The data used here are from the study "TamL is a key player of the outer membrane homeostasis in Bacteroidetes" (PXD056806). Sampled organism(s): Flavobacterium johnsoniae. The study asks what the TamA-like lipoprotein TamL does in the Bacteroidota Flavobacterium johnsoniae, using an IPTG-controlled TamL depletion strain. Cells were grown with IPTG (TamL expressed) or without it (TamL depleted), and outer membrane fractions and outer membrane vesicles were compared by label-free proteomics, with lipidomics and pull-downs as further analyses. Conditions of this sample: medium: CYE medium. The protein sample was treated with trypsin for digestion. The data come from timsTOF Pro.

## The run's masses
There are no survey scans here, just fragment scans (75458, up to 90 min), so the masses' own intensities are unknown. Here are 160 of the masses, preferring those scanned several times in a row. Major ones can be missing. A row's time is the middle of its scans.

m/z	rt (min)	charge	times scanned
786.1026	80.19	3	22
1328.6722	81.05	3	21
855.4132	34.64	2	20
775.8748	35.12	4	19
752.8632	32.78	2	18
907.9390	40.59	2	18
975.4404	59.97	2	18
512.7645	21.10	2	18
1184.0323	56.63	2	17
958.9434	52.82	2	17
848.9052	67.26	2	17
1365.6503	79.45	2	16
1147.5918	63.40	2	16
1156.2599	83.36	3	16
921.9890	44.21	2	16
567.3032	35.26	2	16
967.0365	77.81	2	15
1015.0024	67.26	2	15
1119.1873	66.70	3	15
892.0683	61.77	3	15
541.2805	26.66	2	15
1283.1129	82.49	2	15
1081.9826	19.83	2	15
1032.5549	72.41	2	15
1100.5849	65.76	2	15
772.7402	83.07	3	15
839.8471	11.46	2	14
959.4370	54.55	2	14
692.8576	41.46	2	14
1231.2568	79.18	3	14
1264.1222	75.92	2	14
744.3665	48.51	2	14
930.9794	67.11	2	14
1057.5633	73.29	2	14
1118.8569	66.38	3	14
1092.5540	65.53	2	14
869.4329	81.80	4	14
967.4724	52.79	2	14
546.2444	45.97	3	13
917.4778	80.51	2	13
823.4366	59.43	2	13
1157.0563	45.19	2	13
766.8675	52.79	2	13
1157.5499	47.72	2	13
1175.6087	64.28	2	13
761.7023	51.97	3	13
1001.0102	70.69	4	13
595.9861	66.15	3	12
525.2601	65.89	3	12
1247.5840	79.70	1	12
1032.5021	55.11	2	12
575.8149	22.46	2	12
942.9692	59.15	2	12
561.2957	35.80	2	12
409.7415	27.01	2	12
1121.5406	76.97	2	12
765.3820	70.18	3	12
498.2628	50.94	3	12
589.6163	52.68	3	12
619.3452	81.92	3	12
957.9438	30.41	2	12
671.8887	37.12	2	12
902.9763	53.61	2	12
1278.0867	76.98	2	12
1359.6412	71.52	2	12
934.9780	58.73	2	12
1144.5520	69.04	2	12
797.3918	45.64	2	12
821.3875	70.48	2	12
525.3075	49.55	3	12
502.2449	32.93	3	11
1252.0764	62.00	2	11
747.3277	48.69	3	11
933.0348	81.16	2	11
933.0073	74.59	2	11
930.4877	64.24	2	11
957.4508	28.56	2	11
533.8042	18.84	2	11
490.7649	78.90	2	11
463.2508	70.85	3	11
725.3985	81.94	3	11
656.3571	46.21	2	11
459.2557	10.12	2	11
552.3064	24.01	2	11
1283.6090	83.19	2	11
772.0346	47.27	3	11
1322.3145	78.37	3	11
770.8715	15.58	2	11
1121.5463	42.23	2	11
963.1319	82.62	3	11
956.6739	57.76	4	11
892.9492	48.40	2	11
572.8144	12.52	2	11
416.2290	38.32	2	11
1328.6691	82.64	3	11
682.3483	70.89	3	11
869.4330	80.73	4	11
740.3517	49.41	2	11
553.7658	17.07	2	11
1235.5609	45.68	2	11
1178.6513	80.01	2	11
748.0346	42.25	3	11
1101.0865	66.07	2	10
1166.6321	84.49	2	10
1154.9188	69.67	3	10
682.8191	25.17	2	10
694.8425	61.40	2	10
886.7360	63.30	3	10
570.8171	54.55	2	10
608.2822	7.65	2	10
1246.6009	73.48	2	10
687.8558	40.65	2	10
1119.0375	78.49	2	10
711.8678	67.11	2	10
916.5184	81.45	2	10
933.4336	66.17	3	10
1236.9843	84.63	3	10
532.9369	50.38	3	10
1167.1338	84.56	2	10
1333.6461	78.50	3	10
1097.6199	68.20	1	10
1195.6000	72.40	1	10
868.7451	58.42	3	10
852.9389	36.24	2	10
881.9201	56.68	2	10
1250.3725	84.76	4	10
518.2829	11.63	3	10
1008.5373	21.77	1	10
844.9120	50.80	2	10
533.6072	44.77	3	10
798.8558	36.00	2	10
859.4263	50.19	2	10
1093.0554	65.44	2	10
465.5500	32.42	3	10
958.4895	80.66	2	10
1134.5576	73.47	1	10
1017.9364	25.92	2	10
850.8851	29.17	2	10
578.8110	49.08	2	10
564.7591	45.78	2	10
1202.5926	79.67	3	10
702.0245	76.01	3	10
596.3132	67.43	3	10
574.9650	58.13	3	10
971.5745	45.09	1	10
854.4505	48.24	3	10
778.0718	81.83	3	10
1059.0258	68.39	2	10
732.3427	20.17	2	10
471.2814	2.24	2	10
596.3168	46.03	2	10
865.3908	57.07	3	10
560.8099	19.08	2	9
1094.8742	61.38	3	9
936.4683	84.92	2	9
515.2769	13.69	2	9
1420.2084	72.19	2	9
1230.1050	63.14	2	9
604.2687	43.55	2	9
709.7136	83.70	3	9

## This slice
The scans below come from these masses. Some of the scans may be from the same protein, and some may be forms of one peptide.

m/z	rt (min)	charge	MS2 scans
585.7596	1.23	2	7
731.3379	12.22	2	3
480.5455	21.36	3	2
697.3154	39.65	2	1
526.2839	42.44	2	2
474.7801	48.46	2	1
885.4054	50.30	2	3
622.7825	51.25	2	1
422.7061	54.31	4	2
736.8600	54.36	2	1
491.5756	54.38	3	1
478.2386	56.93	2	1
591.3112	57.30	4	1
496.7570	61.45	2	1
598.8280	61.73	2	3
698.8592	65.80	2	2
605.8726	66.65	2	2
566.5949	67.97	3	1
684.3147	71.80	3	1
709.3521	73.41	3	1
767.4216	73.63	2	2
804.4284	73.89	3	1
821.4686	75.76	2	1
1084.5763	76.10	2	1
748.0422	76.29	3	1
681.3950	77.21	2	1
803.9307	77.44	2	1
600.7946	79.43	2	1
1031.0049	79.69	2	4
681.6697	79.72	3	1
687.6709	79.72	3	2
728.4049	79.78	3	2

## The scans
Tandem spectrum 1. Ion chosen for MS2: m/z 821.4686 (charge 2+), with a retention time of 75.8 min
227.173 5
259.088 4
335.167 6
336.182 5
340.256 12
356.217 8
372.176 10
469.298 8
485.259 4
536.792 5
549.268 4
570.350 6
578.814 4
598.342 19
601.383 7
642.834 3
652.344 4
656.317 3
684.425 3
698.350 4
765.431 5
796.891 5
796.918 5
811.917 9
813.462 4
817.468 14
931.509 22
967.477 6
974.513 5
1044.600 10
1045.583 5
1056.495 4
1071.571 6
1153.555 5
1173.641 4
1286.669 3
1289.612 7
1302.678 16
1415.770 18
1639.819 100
Matched peaks: y5 = 601.38 | y7 +TD = 817.47 | y8 +N = 931.51 | y9 +L = 1044.60 | y10 +E = 1173.64 | y11 +E = 1302.68 | y12 +I = 1415.77 | b2 +LL = 227.17 | b3 +I = 340.26 | b4 +E = 469.30 | b5 +E = 598.34 | y10-17(2+) = 578.81 | y11-18(2+) = 642.83 | b10-17 = 1153.56 | a5 = 570.35 | internal LIE = 356.22 | internal IEE = 372.18 | internal LIEE = 485.26
Best hit: LLIEELNTDEIIVK (confident, 99%)
Protein: LysR family transcriptional regulator, hydrogen peroxide-inducible genes activator (SAMN05444388_102323, A0A1M5J0J2)

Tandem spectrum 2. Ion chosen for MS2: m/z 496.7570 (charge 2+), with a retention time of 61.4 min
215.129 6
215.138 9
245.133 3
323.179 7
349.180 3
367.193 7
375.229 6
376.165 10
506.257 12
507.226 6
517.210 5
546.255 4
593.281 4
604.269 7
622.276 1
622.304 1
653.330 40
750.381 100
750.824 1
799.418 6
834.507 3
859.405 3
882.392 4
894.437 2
Matched peaks: y3 +VEK = 375.23 | y4 +M = 506.26 | y5 +F = 653.33 | y6 +P = 750.38 | a2 = 215.14 | internal FMVE = 507.23
Best hit: ELPFMVEK (fairly confident, 95%)
Protein: cytochrome-c oxidase (SAMN05444388_101275, A0A1M6RCL9)

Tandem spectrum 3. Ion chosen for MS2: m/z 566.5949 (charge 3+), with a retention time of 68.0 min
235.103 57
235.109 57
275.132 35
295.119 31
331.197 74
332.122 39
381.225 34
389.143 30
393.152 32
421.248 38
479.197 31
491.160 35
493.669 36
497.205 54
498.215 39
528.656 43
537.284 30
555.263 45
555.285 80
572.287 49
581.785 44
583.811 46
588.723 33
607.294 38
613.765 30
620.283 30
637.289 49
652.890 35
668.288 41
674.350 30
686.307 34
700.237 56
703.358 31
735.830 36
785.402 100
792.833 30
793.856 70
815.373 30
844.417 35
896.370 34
Matched peaks: y3 +PSK = 331.20 | y5 +SH = 555.29 | y7 +VM = 785.40 | y10(2+) +FET = 581.79 | y13(2+) +DFC(+57.02) = 792.83 | y5-18 = 537.28
Best hit: IDFC(+57.02)FETVMSHPSK (fairly confident, 90%)
Protein: Predicted ABC-type ATPase (SAMN05444388_12332, A0A1M5W5T4)

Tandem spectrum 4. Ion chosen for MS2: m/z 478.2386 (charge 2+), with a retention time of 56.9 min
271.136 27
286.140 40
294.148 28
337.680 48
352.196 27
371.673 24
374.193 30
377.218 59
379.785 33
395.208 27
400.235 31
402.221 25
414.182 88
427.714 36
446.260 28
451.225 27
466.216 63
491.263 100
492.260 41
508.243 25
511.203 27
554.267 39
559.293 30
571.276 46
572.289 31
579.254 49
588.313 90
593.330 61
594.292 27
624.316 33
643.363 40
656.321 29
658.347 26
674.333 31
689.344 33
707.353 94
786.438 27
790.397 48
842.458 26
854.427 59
Matched peaks: y5 = 579.25 | y6 +K = 707.35 | y7 +F = 854.43 | y7(2+) = 427.71 | b3 +TFK = 377.22 | b4 +N = 491.26 | b5 +P = 588.31 | b7 +MA = 790.40 | b5-17 = 571.28 | internal NPMA = 414.18
Best hit: TFKNPMAF (confident, 99%)
Protein: Lipoprotein (SAMN05444388_10516, A0A1M7BZZ2)

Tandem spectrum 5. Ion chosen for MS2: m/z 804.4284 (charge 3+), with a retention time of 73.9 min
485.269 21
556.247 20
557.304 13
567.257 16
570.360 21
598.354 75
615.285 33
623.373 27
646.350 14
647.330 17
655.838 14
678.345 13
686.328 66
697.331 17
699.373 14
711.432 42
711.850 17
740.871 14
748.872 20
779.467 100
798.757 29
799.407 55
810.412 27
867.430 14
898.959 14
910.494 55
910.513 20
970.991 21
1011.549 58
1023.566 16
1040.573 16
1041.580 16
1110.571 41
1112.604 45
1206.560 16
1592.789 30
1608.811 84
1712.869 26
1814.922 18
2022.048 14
Matched peaks: y5 = 623.37 | y7 +GV = 779.47 | y8 +M = 910.51 | y9 +T = 1011.55 | y10 +T = 1112.60 | b4 = 485.27 | b5 +I = 598.35 | b6 +L = 711.43 | b10 = 1040.57 | y17-17(2+) = 898.96 | y19-18 = 2022.05 | a5 = 570.36 | parent-17(3+) = 798.76 | b10 M+1 = 1041.58
Best hit: DKQLILGNGTMQTTMGVTYLVK (fairly confident, 90%)
Protein: Lipoprotein (SAMN05444388_10516, A0A1M7BZZ2)

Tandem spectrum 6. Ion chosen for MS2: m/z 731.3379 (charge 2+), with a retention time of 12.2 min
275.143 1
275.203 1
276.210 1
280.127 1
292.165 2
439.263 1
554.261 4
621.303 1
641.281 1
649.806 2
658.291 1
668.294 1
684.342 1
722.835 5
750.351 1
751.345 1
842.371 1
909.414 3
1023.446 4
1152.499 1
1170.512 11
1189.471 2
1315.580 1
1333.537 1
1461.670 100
Matched peaks: y2 +KK = 275.20 | y5 +C(+57.02)AD = 621.30 | y6 +E = 750.35 | y9 +DSA = 1023.45 | y10 +F = 1170.51 | y11(2+) +K = 649.81 | b2 +YK = 292.17 | b4 +FD = 554.26 | b5 +S = 641.28 | b11 = 1315.58 | b11(2+) = 658.29 | y10-18 = 1152.50 | b2-17 = 275.14 | parent-17(2+) = 722.84 | parent = 1461.67
Best hit: YKFDSAEC(+57.02)ADKK (confident, 99%)
Protein: Lipoprotein (SAMN05444388_10516, A0A1M7BZZ2)

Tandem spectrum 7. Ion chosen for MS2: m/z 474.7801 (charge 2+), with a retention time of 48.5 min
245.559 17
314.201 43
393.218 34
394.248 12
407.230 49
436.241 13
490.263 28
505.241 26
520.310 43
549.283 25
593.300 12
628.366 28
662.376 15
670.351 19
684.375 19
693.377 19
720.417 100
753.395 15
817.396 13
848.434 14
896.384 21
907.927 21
Matched peaks: y3 +YPK = 407.23 | y4 +I = 520.31 | y6 +SL = 720.42
Best hit: EVSLIYPK (fairly confident, 90%)
Protein: LysR family transcriptional regulator, hydrogen peroxide-inducible genes activator (SAMN05444388_102323, A0A1M5J0J2)

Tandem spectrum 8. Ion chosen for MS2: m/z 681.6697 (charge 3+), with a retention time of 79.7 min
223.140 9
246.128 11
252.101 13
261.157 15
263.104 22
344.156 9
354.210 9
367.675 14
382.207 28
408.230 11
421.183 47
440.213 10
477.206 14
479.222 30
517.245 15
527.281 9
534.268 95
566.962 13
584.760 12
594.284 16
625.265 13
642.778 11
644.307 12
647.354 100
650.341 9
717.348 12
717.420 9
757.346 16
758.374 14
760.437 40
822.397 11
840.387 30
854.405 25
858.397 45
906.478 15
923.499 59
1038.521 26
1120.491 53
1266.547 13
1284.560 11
Matched peaks: y2 +NK = 261.16 | y3 +C(+57.02) = 421.18 | y4 +L = 534.27 | y5 +L = 647.35 | y6 +L = 760.44 | y7 +Y = 923.50 | y8 +D = 1038.52 | b5 = 382.21 | b7 +DP = 594.28 | b8 +Y = 757.35 | b9 +T = 858.40 | b11 +FD = 1120.49 | y4-17 = 517.25 | y7-17 = 906.48 | y13-18(2+) = 822.40 | b6-18 = 479.22 | b9-18 = 840.39 | a5 = 354.21 | internal FD = 263.10
Best hit: GGT(-18.01)ALDPYTFDYLLLC(+57.02)NK (tentative, 45%); alternatively GGTALD(-18.01)PYTFDYLLLC(+57.02)NK (doubtful, 30%); alternatively GGTALDPYT(-18.01)FDYLLLC(+57.02)NK (doubtful, 5%)
The peaks do not settle the modification site.
Protein: cytochrome-c oxidase (SAMN05444388_101275, A0A1M6RCL9)

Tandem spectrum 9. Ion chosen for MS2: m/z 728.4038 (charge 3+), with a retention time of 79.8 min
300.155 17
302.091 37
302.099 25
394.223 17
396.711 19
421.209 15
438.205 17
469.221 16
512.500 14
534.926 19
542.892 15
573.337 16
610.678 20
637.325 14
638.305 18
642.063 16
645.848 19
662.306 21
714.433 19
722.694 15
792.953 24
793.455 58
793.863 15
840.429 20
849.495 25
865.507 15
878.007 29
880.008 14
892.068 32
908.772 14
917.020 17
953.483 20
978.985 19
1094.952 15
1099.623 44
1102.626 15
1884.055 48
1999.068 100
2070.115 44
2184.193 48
Matched peaks: y9 = 1099.62 | y14(2+) = 792.95 | y15(2+) +L = 849.50 | y16(2+) +G = 878.01 | y17 +E = 1884.06 | y18 +D = 1999.07 | y19 +A = 2070.12 | b3 +LAD = 300.16 | internal DEG = 302.10
Best hit: LADEGLGTTLLPYLHTLDLK (fairly confident, 90%)
Protein: LysR family transcriptional regulator, hydrogen peroxide-inducible genes activator (SAMN05444388_102323, A0A1M5J0J2)

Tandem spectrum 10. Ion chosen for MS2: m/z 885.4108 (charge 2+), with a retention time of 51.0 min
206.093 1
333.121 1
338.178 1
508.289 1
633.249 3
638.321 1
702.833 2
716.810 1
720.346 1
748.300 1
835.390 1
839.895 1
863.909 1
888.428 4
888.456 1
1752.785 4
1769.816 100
Matched peaks: y2 +YR = 338.18 | y4 +GI = 508.29 | b3 +TC(+57.02)A = 333.12 | b5 +YH = 633.25 | b12(2+) = 716.81
Best hit: TC(+57.02)AYHNIEC(+57.02)IGIYR (fairly confident, 90%)
Protein: ATP-dependent 6-phosphofructokinase (pfkA, A5FB25)

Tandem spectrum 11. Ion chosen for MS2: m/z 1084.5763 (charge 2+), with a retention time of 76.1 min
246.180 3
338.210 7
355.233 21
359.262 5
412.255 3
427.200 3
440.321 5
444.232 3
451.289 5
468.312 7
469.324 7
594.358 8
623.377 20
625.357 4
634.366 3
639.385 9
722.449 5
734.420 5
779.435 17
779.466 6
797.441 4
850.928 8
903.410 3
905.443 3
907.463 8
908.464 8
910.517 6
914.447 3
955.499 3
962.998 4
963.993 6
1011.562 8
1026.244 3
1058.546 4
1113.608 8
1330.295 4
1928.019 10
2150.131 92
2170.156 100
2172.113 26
Compared with scan 5, the neutral mass is about 243.13 Da lighter. Recurring here: scan 5's y5, y7, y8 and y9. Shifted by that mass: scan 5's b5 to 355.23 (b3 here), b6 to 468.31 (b4 here), b10 to 797.44 (b8 here).
Matched peaks: y2 +VK = 246.18 | y3 +L = 359.26 | y5 +TY = 623.38 | y6 +V = 722.45 | y7 +G = 779.47 | y8 +M = 910.52 | y9 +T = 1011.56 | y16(2+) = 850.93 | y17(2+) +L = 907.46 | y18(2+) +I = 963.99 | b3 +QLI = 355.23 | b4 +L = 468.31 | b6 +GN = 639.39 | b8 +GT = 797.44 | y18-17(2+) = 955.50 | b3-17 = 338.21 | b4-17 = 451.29 | b8-18 = 779.44 | a4 = 440.32
Best hit: QLILGNGTMQTTMGVTYLVK (confident, 99%)
Protein: Lipoprotein (SAMN05444388_10516, A0A1M7BZZ2)

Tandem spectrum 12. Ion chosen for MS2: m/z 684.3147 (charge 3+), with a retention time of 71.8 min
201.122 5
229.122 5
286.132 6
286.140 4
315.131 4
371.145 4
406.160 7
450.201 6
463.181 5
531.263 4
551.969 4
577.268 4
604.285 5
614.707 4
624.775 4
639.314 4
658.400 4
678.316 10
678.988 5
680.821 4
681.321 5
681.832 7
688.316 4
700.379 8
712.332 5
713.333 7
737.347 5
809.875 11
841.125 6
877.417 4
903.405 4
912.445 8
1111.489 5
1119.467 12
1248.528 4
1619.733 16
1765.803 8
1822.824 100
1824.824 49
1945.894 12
Matched peaks: y4 = 450.20 | y6 +YV = 712.33 | y9 +YED = 1119.47 | y11(2+) +IK = 680.82 | y13(2+) +EE = 809.88 | y14 +F = 1765.80 | y15 +G = 1822.82 | b2 +DI = 229.12 | b3 +G = 286.14 | y5-18 = 531.26 | y15-17(2+) = 903.41 | b10-17(2+) = 604.29 | a2 = 201.12 | parent-18(3+) = 678.32 | internal FEE = 406.16 | internal GFEE = 463.18 | y11(2+) M+1 = 681.32
Best hit: DIGFEEIKYEDYVDGMK (fairly confident, 90%)
Protein: Peptidyl-prolyl cis-trans isomerase (Fjoh_3911, A5FCZ3)

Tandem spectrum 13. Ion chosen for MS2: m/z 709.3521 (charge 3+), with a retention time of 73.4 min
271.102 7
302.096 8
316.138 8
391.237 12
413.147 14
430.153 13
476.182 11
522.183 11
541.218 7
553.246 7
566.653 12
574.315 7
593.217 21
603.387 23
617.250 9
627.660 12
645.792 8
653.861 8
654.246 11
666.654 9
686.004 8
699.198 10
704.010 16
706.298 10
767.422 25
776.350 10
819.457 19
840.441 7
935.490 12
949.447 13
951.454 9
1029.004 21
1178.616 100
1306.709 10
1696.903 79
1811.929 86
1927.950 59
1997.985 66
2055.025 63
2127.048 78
Matched peaks: y3 +LMK = 391.24 | y5 +VL = 603.39 | y7 +SE = 819.46 | y10 +PFD = 1178.62 | y11 +K = 1306.71 | y11(2+) = 653.86 | y13(2+) +LN = 767.42 | y14 +Y = 1696.90 | y15 +D = 1811.93 | y17 +AD = 1997.99 | y18 +G = 2055.03 | b5 = 430.15 | b6 +Y = 593.22 | b7 +L = 706.30 | y14-17(2+) = 840.44 | b12-17(2+) = 645.79 | internal ADD = 302.10
Best hit: AGADDYLNKPFDSEVLLMK (confident, 99%)
Protein: DNA-binding response regulator, OmpR family, contains REC and winged-helix (WHTH) domain (SAMN05444388_104116, A0A1M5MBT7)

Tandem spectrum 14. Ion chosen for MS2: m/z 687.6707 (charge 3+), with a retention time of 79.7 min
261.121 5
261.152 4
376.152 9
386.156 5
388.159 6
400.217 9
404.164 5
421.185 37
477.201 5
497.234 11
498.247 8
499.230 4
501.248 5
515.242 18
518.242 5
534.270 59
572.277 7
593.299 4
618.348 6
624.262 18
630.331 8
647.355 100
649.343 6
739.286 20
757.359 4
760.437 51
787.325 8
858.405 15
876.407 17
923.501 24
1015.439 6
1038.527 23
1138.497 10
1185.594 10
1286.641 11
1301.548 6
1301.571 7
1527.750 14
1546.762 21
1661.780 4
Matched peaks: y2 +NK = 261.15 | y3 +C(+57.02) = 421.19 | y4 +L = 534.27 | y5 +L = 647.36 | y6 +L = 760.44 | y7 +Y = 923.50 | y8 +D = 1038.53 | y9 +F = 1185.59 | y9(2+) = 593.30 | y10 +T = 1286.64 | y12 +PY = 1546.76 | y13 +D = 1661.78 | b5 = 400.22 | b6 +D = 515.24 | b9 +PYT = 876.41 | b11 +FD = 1138.50 | b12 +Y = 1301.57 | b14 +LL = 1527.75 | y3-17 = 404.16 | y5-17 = 630.33 | b6-18 = 497.23 | b8-18 = 757.36 | b9-18 = 858.41 | internal PY = 261.12 | internal DPY = 376.15 | internal LLC(+57.02)N = 501.25 | internal PYTFD = 624.26 | internal PYTFDY = 787.33
Best hit: GGTALDPYTFDYLLLC(+57.02)NK (confident, 99%)
Protein: cytochrome-c oxidase (SAMN05444388_101275, A0A1M6RCL9)

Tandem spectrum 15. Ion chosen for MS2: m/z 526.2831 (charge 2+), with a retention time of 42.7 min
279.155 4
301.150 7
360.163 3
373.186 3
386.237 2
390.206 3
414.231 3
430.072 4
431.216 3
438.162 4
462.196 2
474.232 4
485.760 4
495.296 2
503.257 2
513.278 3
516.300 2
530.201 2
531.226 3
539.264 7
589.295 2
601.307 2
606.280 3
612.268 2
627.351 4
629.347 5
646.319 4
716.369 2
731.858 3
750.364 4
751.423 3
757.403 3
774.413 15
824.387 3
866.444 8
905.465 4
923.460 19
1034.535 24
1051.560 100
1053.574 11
Matched peaks: y4 = 539.26 | y6 +LV = 751.42 | y7 +D = 866.44 | y8 +G = 923.46 | b3 +KGD = 301.15 | b4 +L = 414.23 | b6 +VN = 627.35 | b7 +F = 774.41 | b8 +M = 905.47 | b5-18 = 495.30 | b7-17 = 757.40 | a4 = 386.24 | parent = 1051.56
Best hit: KGDLVNFMK (confident, 99%)
Protein: ribonucleoside-diphosphate reductase (Fjoh_4066, A5FCJ5)

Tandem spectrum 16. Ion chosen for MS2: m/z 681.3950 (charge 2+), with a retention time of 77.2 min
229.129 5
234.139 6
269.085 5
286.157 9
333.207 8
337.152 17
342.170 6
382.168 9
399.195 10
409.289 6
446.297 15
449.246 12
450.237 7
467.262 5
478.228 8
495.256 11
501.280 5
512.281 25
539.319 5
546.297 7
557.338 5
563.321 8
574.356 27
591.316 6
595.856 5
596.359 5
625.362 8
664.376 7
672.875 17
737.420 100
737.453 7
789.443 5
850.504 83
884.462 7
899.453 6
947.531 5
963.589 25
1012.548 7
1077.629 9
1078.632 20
Matched peaks: y3 +VSK = 333.21 | y4 +L = 446.30 | y5 +Q = 574.36 | y6 +Y = 737.42 | y7 +L = 850.50 | y8 +L = 963.59 | y9 +N = 1077.63 | y9(2+) = 539.32 | y10(2+) +L = 595.86 | b4 = 399.20 | b5 +L = 512.28 | b6 +L = 625.36 | y5-17 = 557.34 | b4-17 = 382.17 | b5-17 = 495.26 | b8-17 = 899.45 | b9-17 = 1012.55 | parent-17(2+) = 672.88 | y10(2+) M+1 = 596.36
Best hit: GNLNLLYQLVSK (confident, 99%)
Protein: NAD-dependent epimerase/dehydratase (Fjoh_0337, A5FN52)

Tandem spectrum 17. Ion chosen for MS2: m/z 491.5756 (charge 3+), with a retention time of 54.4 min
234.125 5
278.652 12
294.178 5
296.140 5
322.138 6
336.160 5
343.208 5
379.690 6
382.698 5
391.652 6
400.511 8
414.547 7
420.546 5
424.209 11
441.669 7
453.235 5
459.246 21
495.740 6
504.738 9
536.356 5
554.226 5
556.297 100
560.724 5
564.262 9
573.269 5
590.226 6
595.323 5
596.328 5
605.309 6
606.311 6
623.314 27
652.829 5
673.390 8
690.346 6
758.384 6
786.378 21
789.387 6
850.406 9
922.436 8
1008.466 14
Matched peaks: y3 +HFR = 459.25 | y4 +P = 556.30 | y4(2+) = 278.65 | y6 +YM = 850.41 | y8 +SA = 1008.47 | y8(2+) = 504.74 | y9(2+) +H = 573.27 | y11(3+) +VL = 453.24 | b6 = 623.31 | b7 +Y = 786.38 | y8-18(2+) = 495.74 | y9-18(2+) = 564.26 | b6-18 = 605.31 | a6 = 595.32 | a7 = 758.38 | internal SAY = 322.14
Best hit: DVLHSAYMPHFR (confident, 99%)
Protein: cytochrome-c oxidase (SAMN05444388_101275, A0A1M6RCL9)

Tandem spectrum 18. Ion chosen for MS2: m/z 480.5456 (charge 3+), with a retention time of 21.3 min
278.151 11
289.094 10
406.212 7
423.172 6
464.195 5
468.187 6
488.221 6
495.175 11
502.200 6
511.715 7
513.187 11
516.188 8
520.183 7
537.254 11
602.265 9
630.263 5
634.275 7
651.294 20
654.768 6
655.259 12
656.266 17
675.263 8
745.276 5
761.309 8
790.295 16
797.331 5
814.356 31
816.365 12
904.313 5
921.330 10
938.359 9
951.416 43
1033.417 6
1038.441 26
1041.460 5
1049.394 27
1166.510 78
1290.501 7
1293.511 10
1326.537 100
Matched peaks: y2 +MK = 278.15 | y3 +Q = 406.21 | y4 +M = 537.25 | y5 +N = 651.29 | y6 +Y = 814.36 | y7 +H = 951.42 | y8 +S = 1038.44 | y10 +GA = 1166.51 | y11 +C(+57.02) = 1326.54 | b11 = 1293.51 | y5-17 = 634.28 | y6-17 = 797.33 | y11-18(2+) = 654.77 | y11-17(2+) = 655.26 | internal C(+57.02)GA = 289.09 | internal SHYN = 502.20
Best hit: IC(+57.02)GASHYNMQMK (confident, 99%)
Protein: cytochrome-c oxidase (SAMN05444388_101275, A0A1M6RCL9)

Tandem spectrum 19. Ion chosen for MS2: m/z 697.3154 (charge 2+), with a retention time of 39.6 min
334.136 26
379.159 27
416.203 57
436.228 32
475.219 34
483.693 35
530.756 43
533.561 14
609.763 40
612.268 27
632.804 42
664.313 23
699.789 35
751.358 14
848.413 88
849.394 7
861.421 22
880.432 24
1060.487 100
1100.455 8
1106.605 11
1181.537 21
Matched peaks: y6 = 664.31 | y7 +S = 751.36 | y8 +P = 848.41 | y10 +PD = 1060.49 | y10(2+) = 530.76 | b3 +GFE = 334.14 | y8-17(2+) = 416.20
Best hit: GFEPDPSDSLSSR (fairly confident, 90%)
Protein: DNA 3'-5' helicase (Fjoh_3773, A5FDD0)

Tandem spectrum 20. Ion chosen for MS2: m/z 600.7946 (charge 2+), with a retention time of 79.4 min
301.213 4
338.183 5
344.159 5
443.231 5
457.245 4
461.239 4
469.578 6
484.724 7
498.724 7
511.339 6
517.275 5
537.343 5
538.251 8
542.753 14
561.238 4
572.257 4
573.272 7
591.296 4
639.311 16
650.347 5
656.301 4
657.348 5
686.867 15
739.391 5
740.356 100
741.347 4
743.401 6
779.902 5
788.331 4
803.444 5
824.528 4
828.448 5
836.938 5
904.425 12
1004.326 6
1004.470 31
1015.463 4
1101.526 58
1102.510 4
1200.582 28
Matched peaks: y2 +YR = 338.18 | y5 +TAE = 639.31 | y6 +T = 740.36 | y8 +TY = 1004.47 | y9 +P = 1101.53 | b4 = 461.24 | y9-17(2+) = 542.75 | b4-18 = 443.23
Best hit: VPTYTTAEYR (fairly confident, 90%)
Protein: cytochrome-c oxidase (SAMN05444388_101275, A0A1M6RCL9)

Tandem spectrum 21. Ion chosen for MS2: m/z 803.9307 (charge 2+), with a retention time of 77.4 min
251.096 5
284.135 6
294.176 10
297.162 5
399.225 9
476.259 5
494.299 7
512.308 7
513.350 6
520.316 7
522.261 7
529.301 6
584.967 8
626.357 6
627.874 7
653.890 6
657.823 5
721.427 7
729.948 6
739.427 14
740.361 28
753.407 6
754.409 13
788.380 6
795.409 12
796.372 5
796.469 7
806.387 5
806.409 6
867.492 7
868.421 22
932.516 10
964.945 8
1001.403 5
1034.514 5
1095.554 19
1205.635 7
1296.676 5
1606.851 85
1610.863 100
Matched peaks: y2 +FK = 294.18 | y6 = 740.36 | y8 +GA = 868.42 | y10 +NL = 1095.55 | y14(2+) = 753.41 | b4 = 399.23 | b5 +L = 512.31 | b6 +N = 626.36 | b7 +L = 739.43 | b8 +G = 796.47 | b9 +A = 867.49 | b5-18 = 494.30 | b7-18 = 721.43 | parent-17(2+) = 795.41 | parent = 1606.85
Best hit: TPISLNLGAPSDFFK (confident, 99%)
Protein: TonB-dependent siderophore receptor (Fjoh_3331, A5FEM7)

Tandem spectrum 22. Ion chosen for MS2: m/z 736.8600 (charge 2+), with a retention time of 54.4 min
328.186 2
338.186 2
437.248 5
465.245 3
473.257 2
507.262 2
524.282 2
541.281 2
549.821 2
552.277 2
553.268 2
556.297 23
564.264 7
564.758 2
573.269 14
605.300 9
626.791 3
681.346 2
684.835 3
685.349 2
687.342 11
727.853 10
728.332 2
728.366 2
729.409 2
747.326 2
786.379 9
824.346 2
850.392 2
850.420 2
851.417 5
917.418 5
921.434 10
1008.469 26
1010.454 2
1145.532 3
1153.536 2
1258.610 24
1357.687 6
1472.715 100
Same neutral mass as scan 17, in a different charge state and at about the same time. Shared peaks include scan 17's b7, y4, y6, y8 and y9(2+).
Matched peaks: y4 = 556.30 | y5 +M = 687.34 | y6 +Y = 850.39 | y7 +A = 921.43 | y8 +S = 1008.47 | y9 +H = 1145.53 | y9(2+) = 573.27 | y10 +L = 1258.61 | y11 +V = 1357.69 | b3 +DVL = 328.19 | b4 +H = 465.25 | b5 +S = 552.28 | b7 +AY = 786.38 | b8 +M = 917.42 | y9-18(2+) = 564.26 | y9-17(2+) = 564.76 | b6-18 = 605.30 | a4 = 437.25 | a5 = 524.28 | parent-18(2+) = 727.85 | parent = 1472.72
Best hit: DVLHSAYMPHFR (confident, 99%)
Protein: cytochrome-c oxidase (SAMN05444388_101275, A0A1M6RCL9)

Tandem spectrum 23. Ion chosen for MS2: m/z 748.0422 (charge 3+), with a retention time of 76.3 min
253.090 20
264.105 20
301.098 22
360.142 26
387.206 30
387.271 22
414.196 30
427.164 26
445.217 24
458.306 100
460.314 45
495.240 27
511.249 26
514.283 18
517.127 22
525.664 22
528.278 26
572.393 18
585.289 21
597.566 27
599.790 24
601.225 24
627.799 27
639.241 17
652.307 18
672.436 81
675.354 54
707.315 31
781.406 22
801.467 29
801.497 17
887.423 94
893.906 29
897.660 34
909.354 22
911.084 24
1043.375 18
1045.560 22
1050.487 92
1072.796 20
Matched peaks: y3 +LVR = 387.27 | y4 +A = 458.31 | y6 +TL = 672.44 | y7 +E = 801.50 | y9 +DE = 1045.56 | b4 = 528.28 | b5 +F = 675.35 | b7 +PD = 887.42 | b8 +Y = 1050.49 | y9-18(2+) = 514.28 | b4-17 = 511.25 | internal EET = 360.14
Best hit: IREEFPDYFDEETLALVR (confident, 99%)
Protein: ribonucleoside-diphosphate reductase (Fjoh_4066, A5FCJ5)

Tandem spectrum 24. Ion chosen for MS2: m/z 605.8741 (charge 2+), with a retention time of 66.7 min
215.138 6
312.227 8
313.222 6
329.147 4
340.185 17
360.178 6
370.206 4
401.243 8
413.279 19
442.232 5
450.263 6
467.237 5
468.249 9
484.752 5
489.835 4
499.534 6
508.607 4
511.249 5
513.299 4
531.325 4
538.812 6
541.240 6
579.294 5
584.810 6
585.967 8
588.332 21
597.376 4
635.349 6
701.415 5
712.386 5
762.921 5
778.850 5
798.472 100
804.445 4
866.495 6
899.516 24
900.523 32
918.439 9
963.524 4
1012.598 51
Matched peaks: y5 = 588.33 | y6 +L = 701.42 | y7 +P = 798.47 | y8 +T = 899.52 | y8(2+) = 450.26 | y9 +L = 1012.60 | b3 +VVL = 312.23 | b4 +T = 413.28 | y3-18 = 313.22 | internal LT = 215.14 | internal EQA = 329.15 | internal PLE = 340.19 | internal LEQA = 442.23
Best hit: VVLTPLEQAIK (confident, 99%)
Protein: ATP-dependent 6-phosphofructokinase (pfkA, A5FB25)

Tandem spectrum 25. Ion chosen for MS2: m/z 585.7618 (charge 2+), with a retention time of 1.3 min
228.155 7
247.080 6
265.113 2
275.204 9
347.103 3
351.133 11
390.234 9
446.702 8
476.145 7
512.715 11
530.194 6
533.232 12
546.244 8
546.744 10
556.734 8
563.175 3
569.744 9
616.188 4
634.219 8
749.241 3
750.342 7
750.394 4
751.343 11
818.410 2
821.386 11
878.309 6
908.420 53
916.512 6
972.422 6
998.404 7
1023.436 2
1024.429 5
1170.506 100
Against scan 6, the neutral mass is about 291.15 Da lighter. Shared peaks include that scan's y2, y6 and y9. Moved by the same mass, divided by the ion's charge: that scan's b11(2+) to 512.72 (b9(2+) here).
Matched peaks: y2 +KK = 275.20 | y3 +D = 390.23 | y6 +EC(+57.02)A = 750.34 | y7 +A = 821.39 | y8 +S = 908.42 | y9 +D = 1023.44 | b9(2+) = 512.72 | b8-18 = 878.31 | parent = 1170.51 | internal C(+57.02)AD = 347.10 | internal EC(+57.02)AD = 476.15
Best hit: FDSAEC(+57.02)ADKK (confident, 99%)
Protein: Lipoprotein (SAMN05444388_10516, A0A1M7BZZ2)

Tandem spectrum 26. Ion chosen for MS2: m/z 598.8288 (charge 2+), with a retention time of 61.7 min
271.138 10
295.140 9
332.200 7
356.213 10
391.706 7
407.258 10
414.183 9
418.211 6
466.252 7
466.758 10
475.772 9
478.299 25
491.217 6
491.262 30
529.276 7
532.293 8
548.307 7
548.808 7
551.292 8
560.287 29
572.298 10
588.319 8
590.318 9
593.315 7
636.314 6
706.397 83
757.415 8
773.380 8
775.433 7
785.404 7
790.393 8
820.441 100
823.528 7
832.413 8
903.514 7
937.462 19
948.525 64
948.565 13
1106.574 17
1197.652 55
Against scan 4, the neutral mass is about 241.18 Da heavier. Shared peaks include that scan's b4, b5 and b7. Shifted by that mass, divided by the ion's charge: scan 4's y5 to 820.44 (y7 here), y6 to 948.53 (y8 here), y7(2+) to 548.31 (y9(2+) here).
Matched peaks: y4 = 478.30 | y6 +PM = 706.40 | y7 +N = 820.44 | y8 +K = 948.53 | y9(2+) +F = 548.31 | b4 = 491.26 | b5 +P = 588.32 | b7 +MA = 790.39 | b8 +F = 937.46 | y8-17(2+) = 466.25 | parent-17(2+) = 590.32 | internal AFL = 332.20 | internal NPMA = 414.18 | internal PMAFL = 560.29 | y9(2+) M+1 = 548.81
Best hit: TFKNPMAFLK (confident, 99%)
Protein: Lipoprotein (SAMN05444388_10516, A0A1M7BZZ2)

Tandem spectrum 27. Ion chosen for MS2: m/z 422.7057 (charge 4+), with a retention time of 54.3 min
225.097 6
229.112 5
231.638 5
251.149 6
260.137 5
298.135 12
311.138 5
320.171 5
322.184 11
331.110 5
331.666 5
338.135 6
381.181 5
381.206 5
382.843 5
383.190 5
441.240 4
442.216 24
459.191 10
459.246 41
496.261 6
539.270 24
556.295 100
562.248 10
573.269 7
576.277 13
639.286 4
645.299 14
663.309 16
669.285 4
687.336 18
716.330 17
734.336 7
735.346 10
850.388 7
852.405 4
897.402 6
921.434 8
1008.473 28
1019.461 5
Compared with scan 22, the neutral mass is about 215.09 Da heavier. Recurring here: scan 22's y4, y5, y6, y7, y8 and y9(2+).
Matched peaks: y2 +FR = 322.18 | y3 +H = 459.25 | y4 +P = 556.30 | y5 +M = 687.34 | y6 +Y = 850.39 | y7 +A = 921.43 | y8 +S = 1008.47 | y9(2+) +H = 573.27 | y3-17 = 442.22 | y4-17 = 539.27 | b6-17 = 663.31 | b6-18(2+) = 331.67 | internal HS = 225.10 | internal LH = 251.15
Best hit: SQDVLHSAYMPHFR (confident, 99%)
Protein: cytochrome-c oxidase (SAMN05444388_101275, A0A1M6RCL9)

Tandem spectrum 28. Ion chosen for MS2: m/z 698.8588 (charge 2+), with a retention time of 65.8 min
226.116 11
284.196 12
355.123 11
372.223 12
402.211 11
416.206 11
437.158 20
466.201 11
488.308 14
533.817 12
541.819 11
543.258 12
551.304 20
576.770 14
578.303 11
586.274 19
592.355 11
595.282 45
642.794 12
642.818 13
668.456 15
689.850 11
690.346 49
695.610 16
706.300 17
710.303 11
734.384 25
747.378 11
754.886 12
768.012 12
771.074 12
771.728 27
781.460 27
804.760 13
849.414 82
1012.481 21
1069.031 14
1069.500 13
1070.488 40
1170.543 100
Matched peaks: y6 = 734.38 | y7 +D = 849.41 | y8 +Y = 1012.48 | y9 +G = 1069.50 | y10 +T = 1170.54 | y7-18(2+) = 416.21 | y10-18(2+) = 576.77 | parent-18(2+) = 689.85 | parent-17(2+) = 690.35
Best hit: LLTGYDLSSWNK (fairly confident, 90%)
Protein: TonB-dependent siderophore receptor (Fjoh_3331, A5FEM7)

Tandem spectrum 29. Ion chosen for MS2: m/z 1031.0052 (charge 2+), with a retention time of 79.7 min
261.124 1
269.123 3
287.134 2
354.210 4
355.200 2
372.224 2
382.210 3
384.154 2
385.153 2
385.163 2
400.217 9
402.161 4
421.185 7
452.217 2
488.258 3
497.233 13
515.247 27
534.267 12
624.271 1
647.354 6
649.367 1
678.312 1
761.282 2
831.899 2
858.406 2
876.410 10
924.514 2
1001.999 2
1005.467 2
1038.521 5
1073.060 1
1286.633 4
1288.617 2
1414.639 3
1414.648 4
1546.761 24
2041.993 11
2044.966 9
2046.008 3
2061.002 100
The same neutral mass as scan 14, in a different charge state and at about the same time. The peaks in common include that scan's b6, b9, y3, y4, y5, y8, y10 and y12.
Matched peaks: y3 +C(+57.02)NK = 421.19 | y4 +L = 534.27 | y5 +L = 647.35 | y8 +DYL = 1038.52 | y10 +TF = 1286.63 | y12 +PY = 1546.76 | b4 = 287.13 | b5 +L = 400.22 | b6 +D = 515.25 | b9 +PYT = 876.41 | b13 = 1414.65 | b4-18 = 269.12 | b5-18 = 382.21 | b6-18 = 497.23 | b9-18 = 858.41 | b10-18 = 1005.47 | a5 = 372.22 | parent = 2061.00 | internal PY = 261.12
Best hit: GGTALDPYTFDYLLLC(+57.02)NK (confident, 99%)
Protein: cytochrome-c oxidase (SAMN05444388_101275, A0A1M6RCL9)

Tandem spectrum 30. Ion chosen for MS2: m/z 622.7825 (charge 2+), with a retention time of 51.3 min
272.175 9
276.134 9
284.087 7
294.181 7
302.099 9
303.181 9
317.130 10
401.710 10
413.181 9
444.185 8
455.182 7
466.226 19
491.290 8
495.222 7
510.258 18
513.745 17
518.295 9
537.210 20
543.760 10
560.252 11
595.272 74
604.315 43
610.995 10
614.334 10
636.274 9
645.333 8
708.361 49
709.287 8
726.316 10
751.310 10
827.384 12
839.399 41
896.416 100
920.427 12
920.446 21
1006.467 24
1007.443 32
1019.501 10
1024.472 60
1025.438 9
Matched peaks: y2 +FK = 294.18 | y4 +GD = 466.23 | y5 +E = 595.27 | y6 +I = 708.36 | y7 +M = 839.40 | y8 +G = 896.42 | y9 +Q = 1024.47 | b5 = 537.21 | y9-18 = 1006.47 | y9-17 = 1007.44 | internal EGD-18 = 284.09 | internal EGD = 302.10 | internal QGM = 317.13
Best hit: GYQGMIEGDFK (confident, 99%)
Protein: ATP-dependent 6-phosphofructokinase (pfkA, A5FB25)

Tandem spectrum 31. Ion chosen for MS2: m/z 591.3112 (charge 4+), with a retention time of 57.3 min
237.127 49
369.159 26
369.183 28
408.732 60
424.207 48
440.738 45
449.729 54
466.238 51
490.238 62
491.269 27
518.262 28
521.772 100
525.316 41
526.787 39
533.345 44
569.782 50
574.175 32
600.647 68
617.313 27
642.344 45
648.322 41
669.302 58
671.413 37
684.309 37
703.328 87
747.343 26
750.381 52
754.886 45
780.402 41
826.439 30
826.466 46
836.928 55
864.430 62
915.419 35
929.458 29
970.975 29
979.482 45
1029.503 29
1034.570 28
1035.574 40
Matched peaks: y8 = 929.46 | y9(2+) +L = 521.77 | y16(2+) = 915.42 | b4 = 533.35 | b7 +SDE = 864.43 | b8 +D = 979.48 | b8(2+) = 490.24 | y6-18 = 684.31 | y17-17(2+) = 970.98 | b7-17(2+) = 424.21
Best hit: KYLKSDEDVEILNIHGEGFR (fairly confident, 90%)
Protein: DNA-binding response regulator, OmpR family, contains REC and winged-helix (WHTH) domain (SAMN05444388_104116, A0A1M5MBT7)

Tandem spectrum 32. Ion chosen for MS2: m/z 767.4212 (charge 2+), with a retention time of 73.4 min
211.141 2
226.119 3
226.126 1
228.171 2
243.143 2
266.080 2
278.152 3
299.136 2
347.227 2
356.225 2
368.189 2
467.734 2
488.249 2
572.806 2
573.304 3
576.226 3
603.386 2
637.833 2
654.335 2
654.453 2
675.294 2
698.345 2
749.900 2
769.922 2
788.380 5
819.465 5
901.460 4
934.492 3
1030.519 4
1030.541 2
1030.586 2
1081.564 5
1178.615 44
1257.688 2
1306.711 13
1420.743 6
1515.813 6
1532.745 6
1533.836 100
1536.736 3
Against scan 13, this peptide measures about 592.21 Da lighter. The peaks in common include that scan's y5, y7, y10 and y11.
Matched peaks: y2 +MK = 278.15 | y5 +VLL = 603.39 | y7 +SE = 819.47 | y8 +D = 934.49 | y9 +F = 1081.56 | y10 +P = 1178.62 | y11 +K = 1306.71 | y12 +N = 1420.74 | b3 +LNK = 356.23 | b9 = 1030.52 | b6-17 = 698.35 | parent = 1533.84 | internal KPFD = 488.25 | internal PFDSE = 576.23 | internal PFDSEV = 675.29
Best hit: LNKPFDSEVLLMK (confident, 99%)
Protein: DNA-binding response regulator, OmpR family, contains REC and winged-helix (WHTH) domain (SAMN05444388_104116, A0A1M5MBT7)

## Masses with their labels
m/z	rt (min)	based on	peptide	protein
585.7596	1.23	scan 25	FDSAEC(+57.02)ADKK	Lipoprotein (A0A1M7BZZ2)
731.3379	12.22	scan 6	YKFDSAEC(+57.02)ADKK	Lipoprotein (A0A1M7BZZ2)
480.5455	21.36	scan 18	IC(+57.02)GASHYNMQMK	cytochrome-c oxidase (A0A1M6RCL9)
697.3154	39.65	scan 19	GFEPDPSDSLSSR	DNA 3'-5' helicase (A5FDD0)
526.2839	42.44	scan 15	KGDLVNFMK	ribonucleoside-diphosphate reductase (A5FCJ5)
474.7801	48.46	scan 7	EVSLIYPK	LysR family transcriptional regulator, hydrogen peroxide-inducible genes activator (A0A1M5J0J2)
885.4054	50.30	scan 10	TC(+57.02)AYHNIEC(+57.02)IGIYR	pfkA
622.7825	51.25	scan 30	GYQGMIEGDFK	pfkA
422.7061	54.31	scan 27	SQDVLHSAYMPHFR	cytochrome-c oxidase (A0A1M6RCL9)
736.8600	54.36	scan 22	DVLHSAYMPHFR	cytochrome-c oxidase (A0A1M6RCL9)
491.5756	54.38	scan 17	DVLHSAYMPHFR	cytochrome-c oxidase (A0A1M6RCL9)
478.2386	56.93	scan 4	TFKNPMAF	Lipoprotein (A0A1M7BZZ2)
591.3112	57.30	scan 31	KYLKSDEDVEILNIHGEGFR	DNA-binding response regulator, OmpR family, contains REC and winged-helix (WHTH) domain (A0A1M5MBT7)
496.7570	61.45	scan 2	ELPFMVEK	cytochrome-c oxidase (A0A1M6RCL9)
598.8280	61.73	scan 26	TFKNPMAFLK	Lipoprotein (A0A1M7BZZ2)
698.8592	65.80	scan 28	LLTGYDLSSWNK	TonB-dependent siderophore receptor (A5FEM7)
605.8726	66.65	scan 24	VVLTPLEQAIK	pfkA
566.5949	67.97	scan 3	IDFC(+57.02)FETVMSHPSK	Predicted ABC-type ATPase (A0A1M5W5T4)
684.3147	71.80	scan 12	DIGFEEIKYEDYVDGMK	Peptidyl-prolyl cis-trans isomerase (A5FCZ3)
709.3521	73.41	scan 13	AGADDYLNKPFDSEVLLMK	DNA-binding response regulator, OmpR family, contains REC and winged-helix (WHTH) domain (A0A1M5MBT7)
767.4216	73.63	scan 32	LNKPFDSEVLLMK	DNA-binding response regulator, OmpR family, contains REC and winged-helix (WHTH) domain (A0A1M5MBT7)
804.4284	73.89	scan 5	DKQLILGNGTMQTTMGVTYLVK	Lipoprotein (A0A1M7BZZ2)
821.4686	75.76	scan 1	LLIEELNTDEIIVK	LysR family transcriptional regulator, hydrogen peroxide-inducible genes activator (A0A1M5J0J2)
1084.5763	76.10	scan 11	QLILGNGTMQTTMGVTYLVK	Lipoprotein (A0A1M7BZZ2)
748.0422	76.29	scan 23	IREEFPDYFDEETLALVR	ribonucleoside-diphosphate reductase (A5FCJ5)
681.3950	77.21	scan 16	GNLNLLYQLVSK	NAD-dependent epimerase/dehydratase (A5FN52)
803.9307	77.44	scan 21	TPISLNLGAPSDFFK	TonB-dependent siderophore receptor (A5FEM7)
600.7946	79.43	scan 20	VPTYTTAEYR	cytochrome-c oxidase (A0A1M6RCL9)
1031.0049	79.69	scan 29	GGTALDPYTFDYLLLC(+57.02)NK	cytochrome-c oxidase (A0A1M6RCL9)
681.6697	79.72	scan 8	GGT(-18.01)ALDPYTFDYLLLC(+57.02)NK (site uncertain)	cytochrome-c oxidase (A0A1M6RCL9)
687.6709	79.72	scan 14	GGTALDPYTFDYLLLC(+57.02)NK	cytochrome-c oxidase (A0A1M6RCL9)
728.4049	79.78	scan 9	LADEGLGTTLLPYLHTLDLK	LysR family transcriptional regulator, hydrogen peroxide-inducible genes activator (A0A1M5J0J2)

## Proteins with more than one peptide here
- Scans 1, 7 and 9: 3 peptides of LysR family transcriptional regulator, hydrogen peroxide-inducible genes activator (SAMN05444388_102323, A0A1M5J0J2). These scans cover residues 122-135, 232-251 and 269-276 of its 313 residues.
- Scans 2, 8, 14, 17, 18, 20, 22, 27 and 29: 6 peptides of cytochrome-c oxidase (SAMN05444388_101275, A0A1M6RCL9). These scans cover residues 235-248, 264-281 and 300-329 of its 396 residues.
- Scans 4, 5, 6, 11, 25 and 26: 6 peptides of Lipoprotein (SAMN05444388_10516, A0A1M7BZZ2). These scans cover residues 107-116, 118-139 and 150-161 of its 161 residues.
- Scans 10, 24 and 30: 3 peptides of ATP-dependent 6-phosphofructokinase (pfkA, A5FB25). These scans cover residues 30-54 and 300-310 of its 328 residues.
- Scans 13, 31 and 32: 3 peptides of DNA-binding response regulator, OmpR family, contains REC and winged-helix (WHTH) domain (SAMN05444388_104116, A0A1M5MBT7). These scans cover residues 98-116 and 210-229 of its 238 residues.
- Scans 15 and 23: 2 peptides of ribonucleoside-diphosphate reductase (Fjoh_4066, A5FCJ5). These scans cover residues 209-226 and 254-262 of its 324 residues.
- Scans 21 and 28: 2 peptides of TonB-dependent siderophore receptor (Fjoh_3331, A5FEM7). These scans cover residues 281-295 and 383-394 of its 766 residues.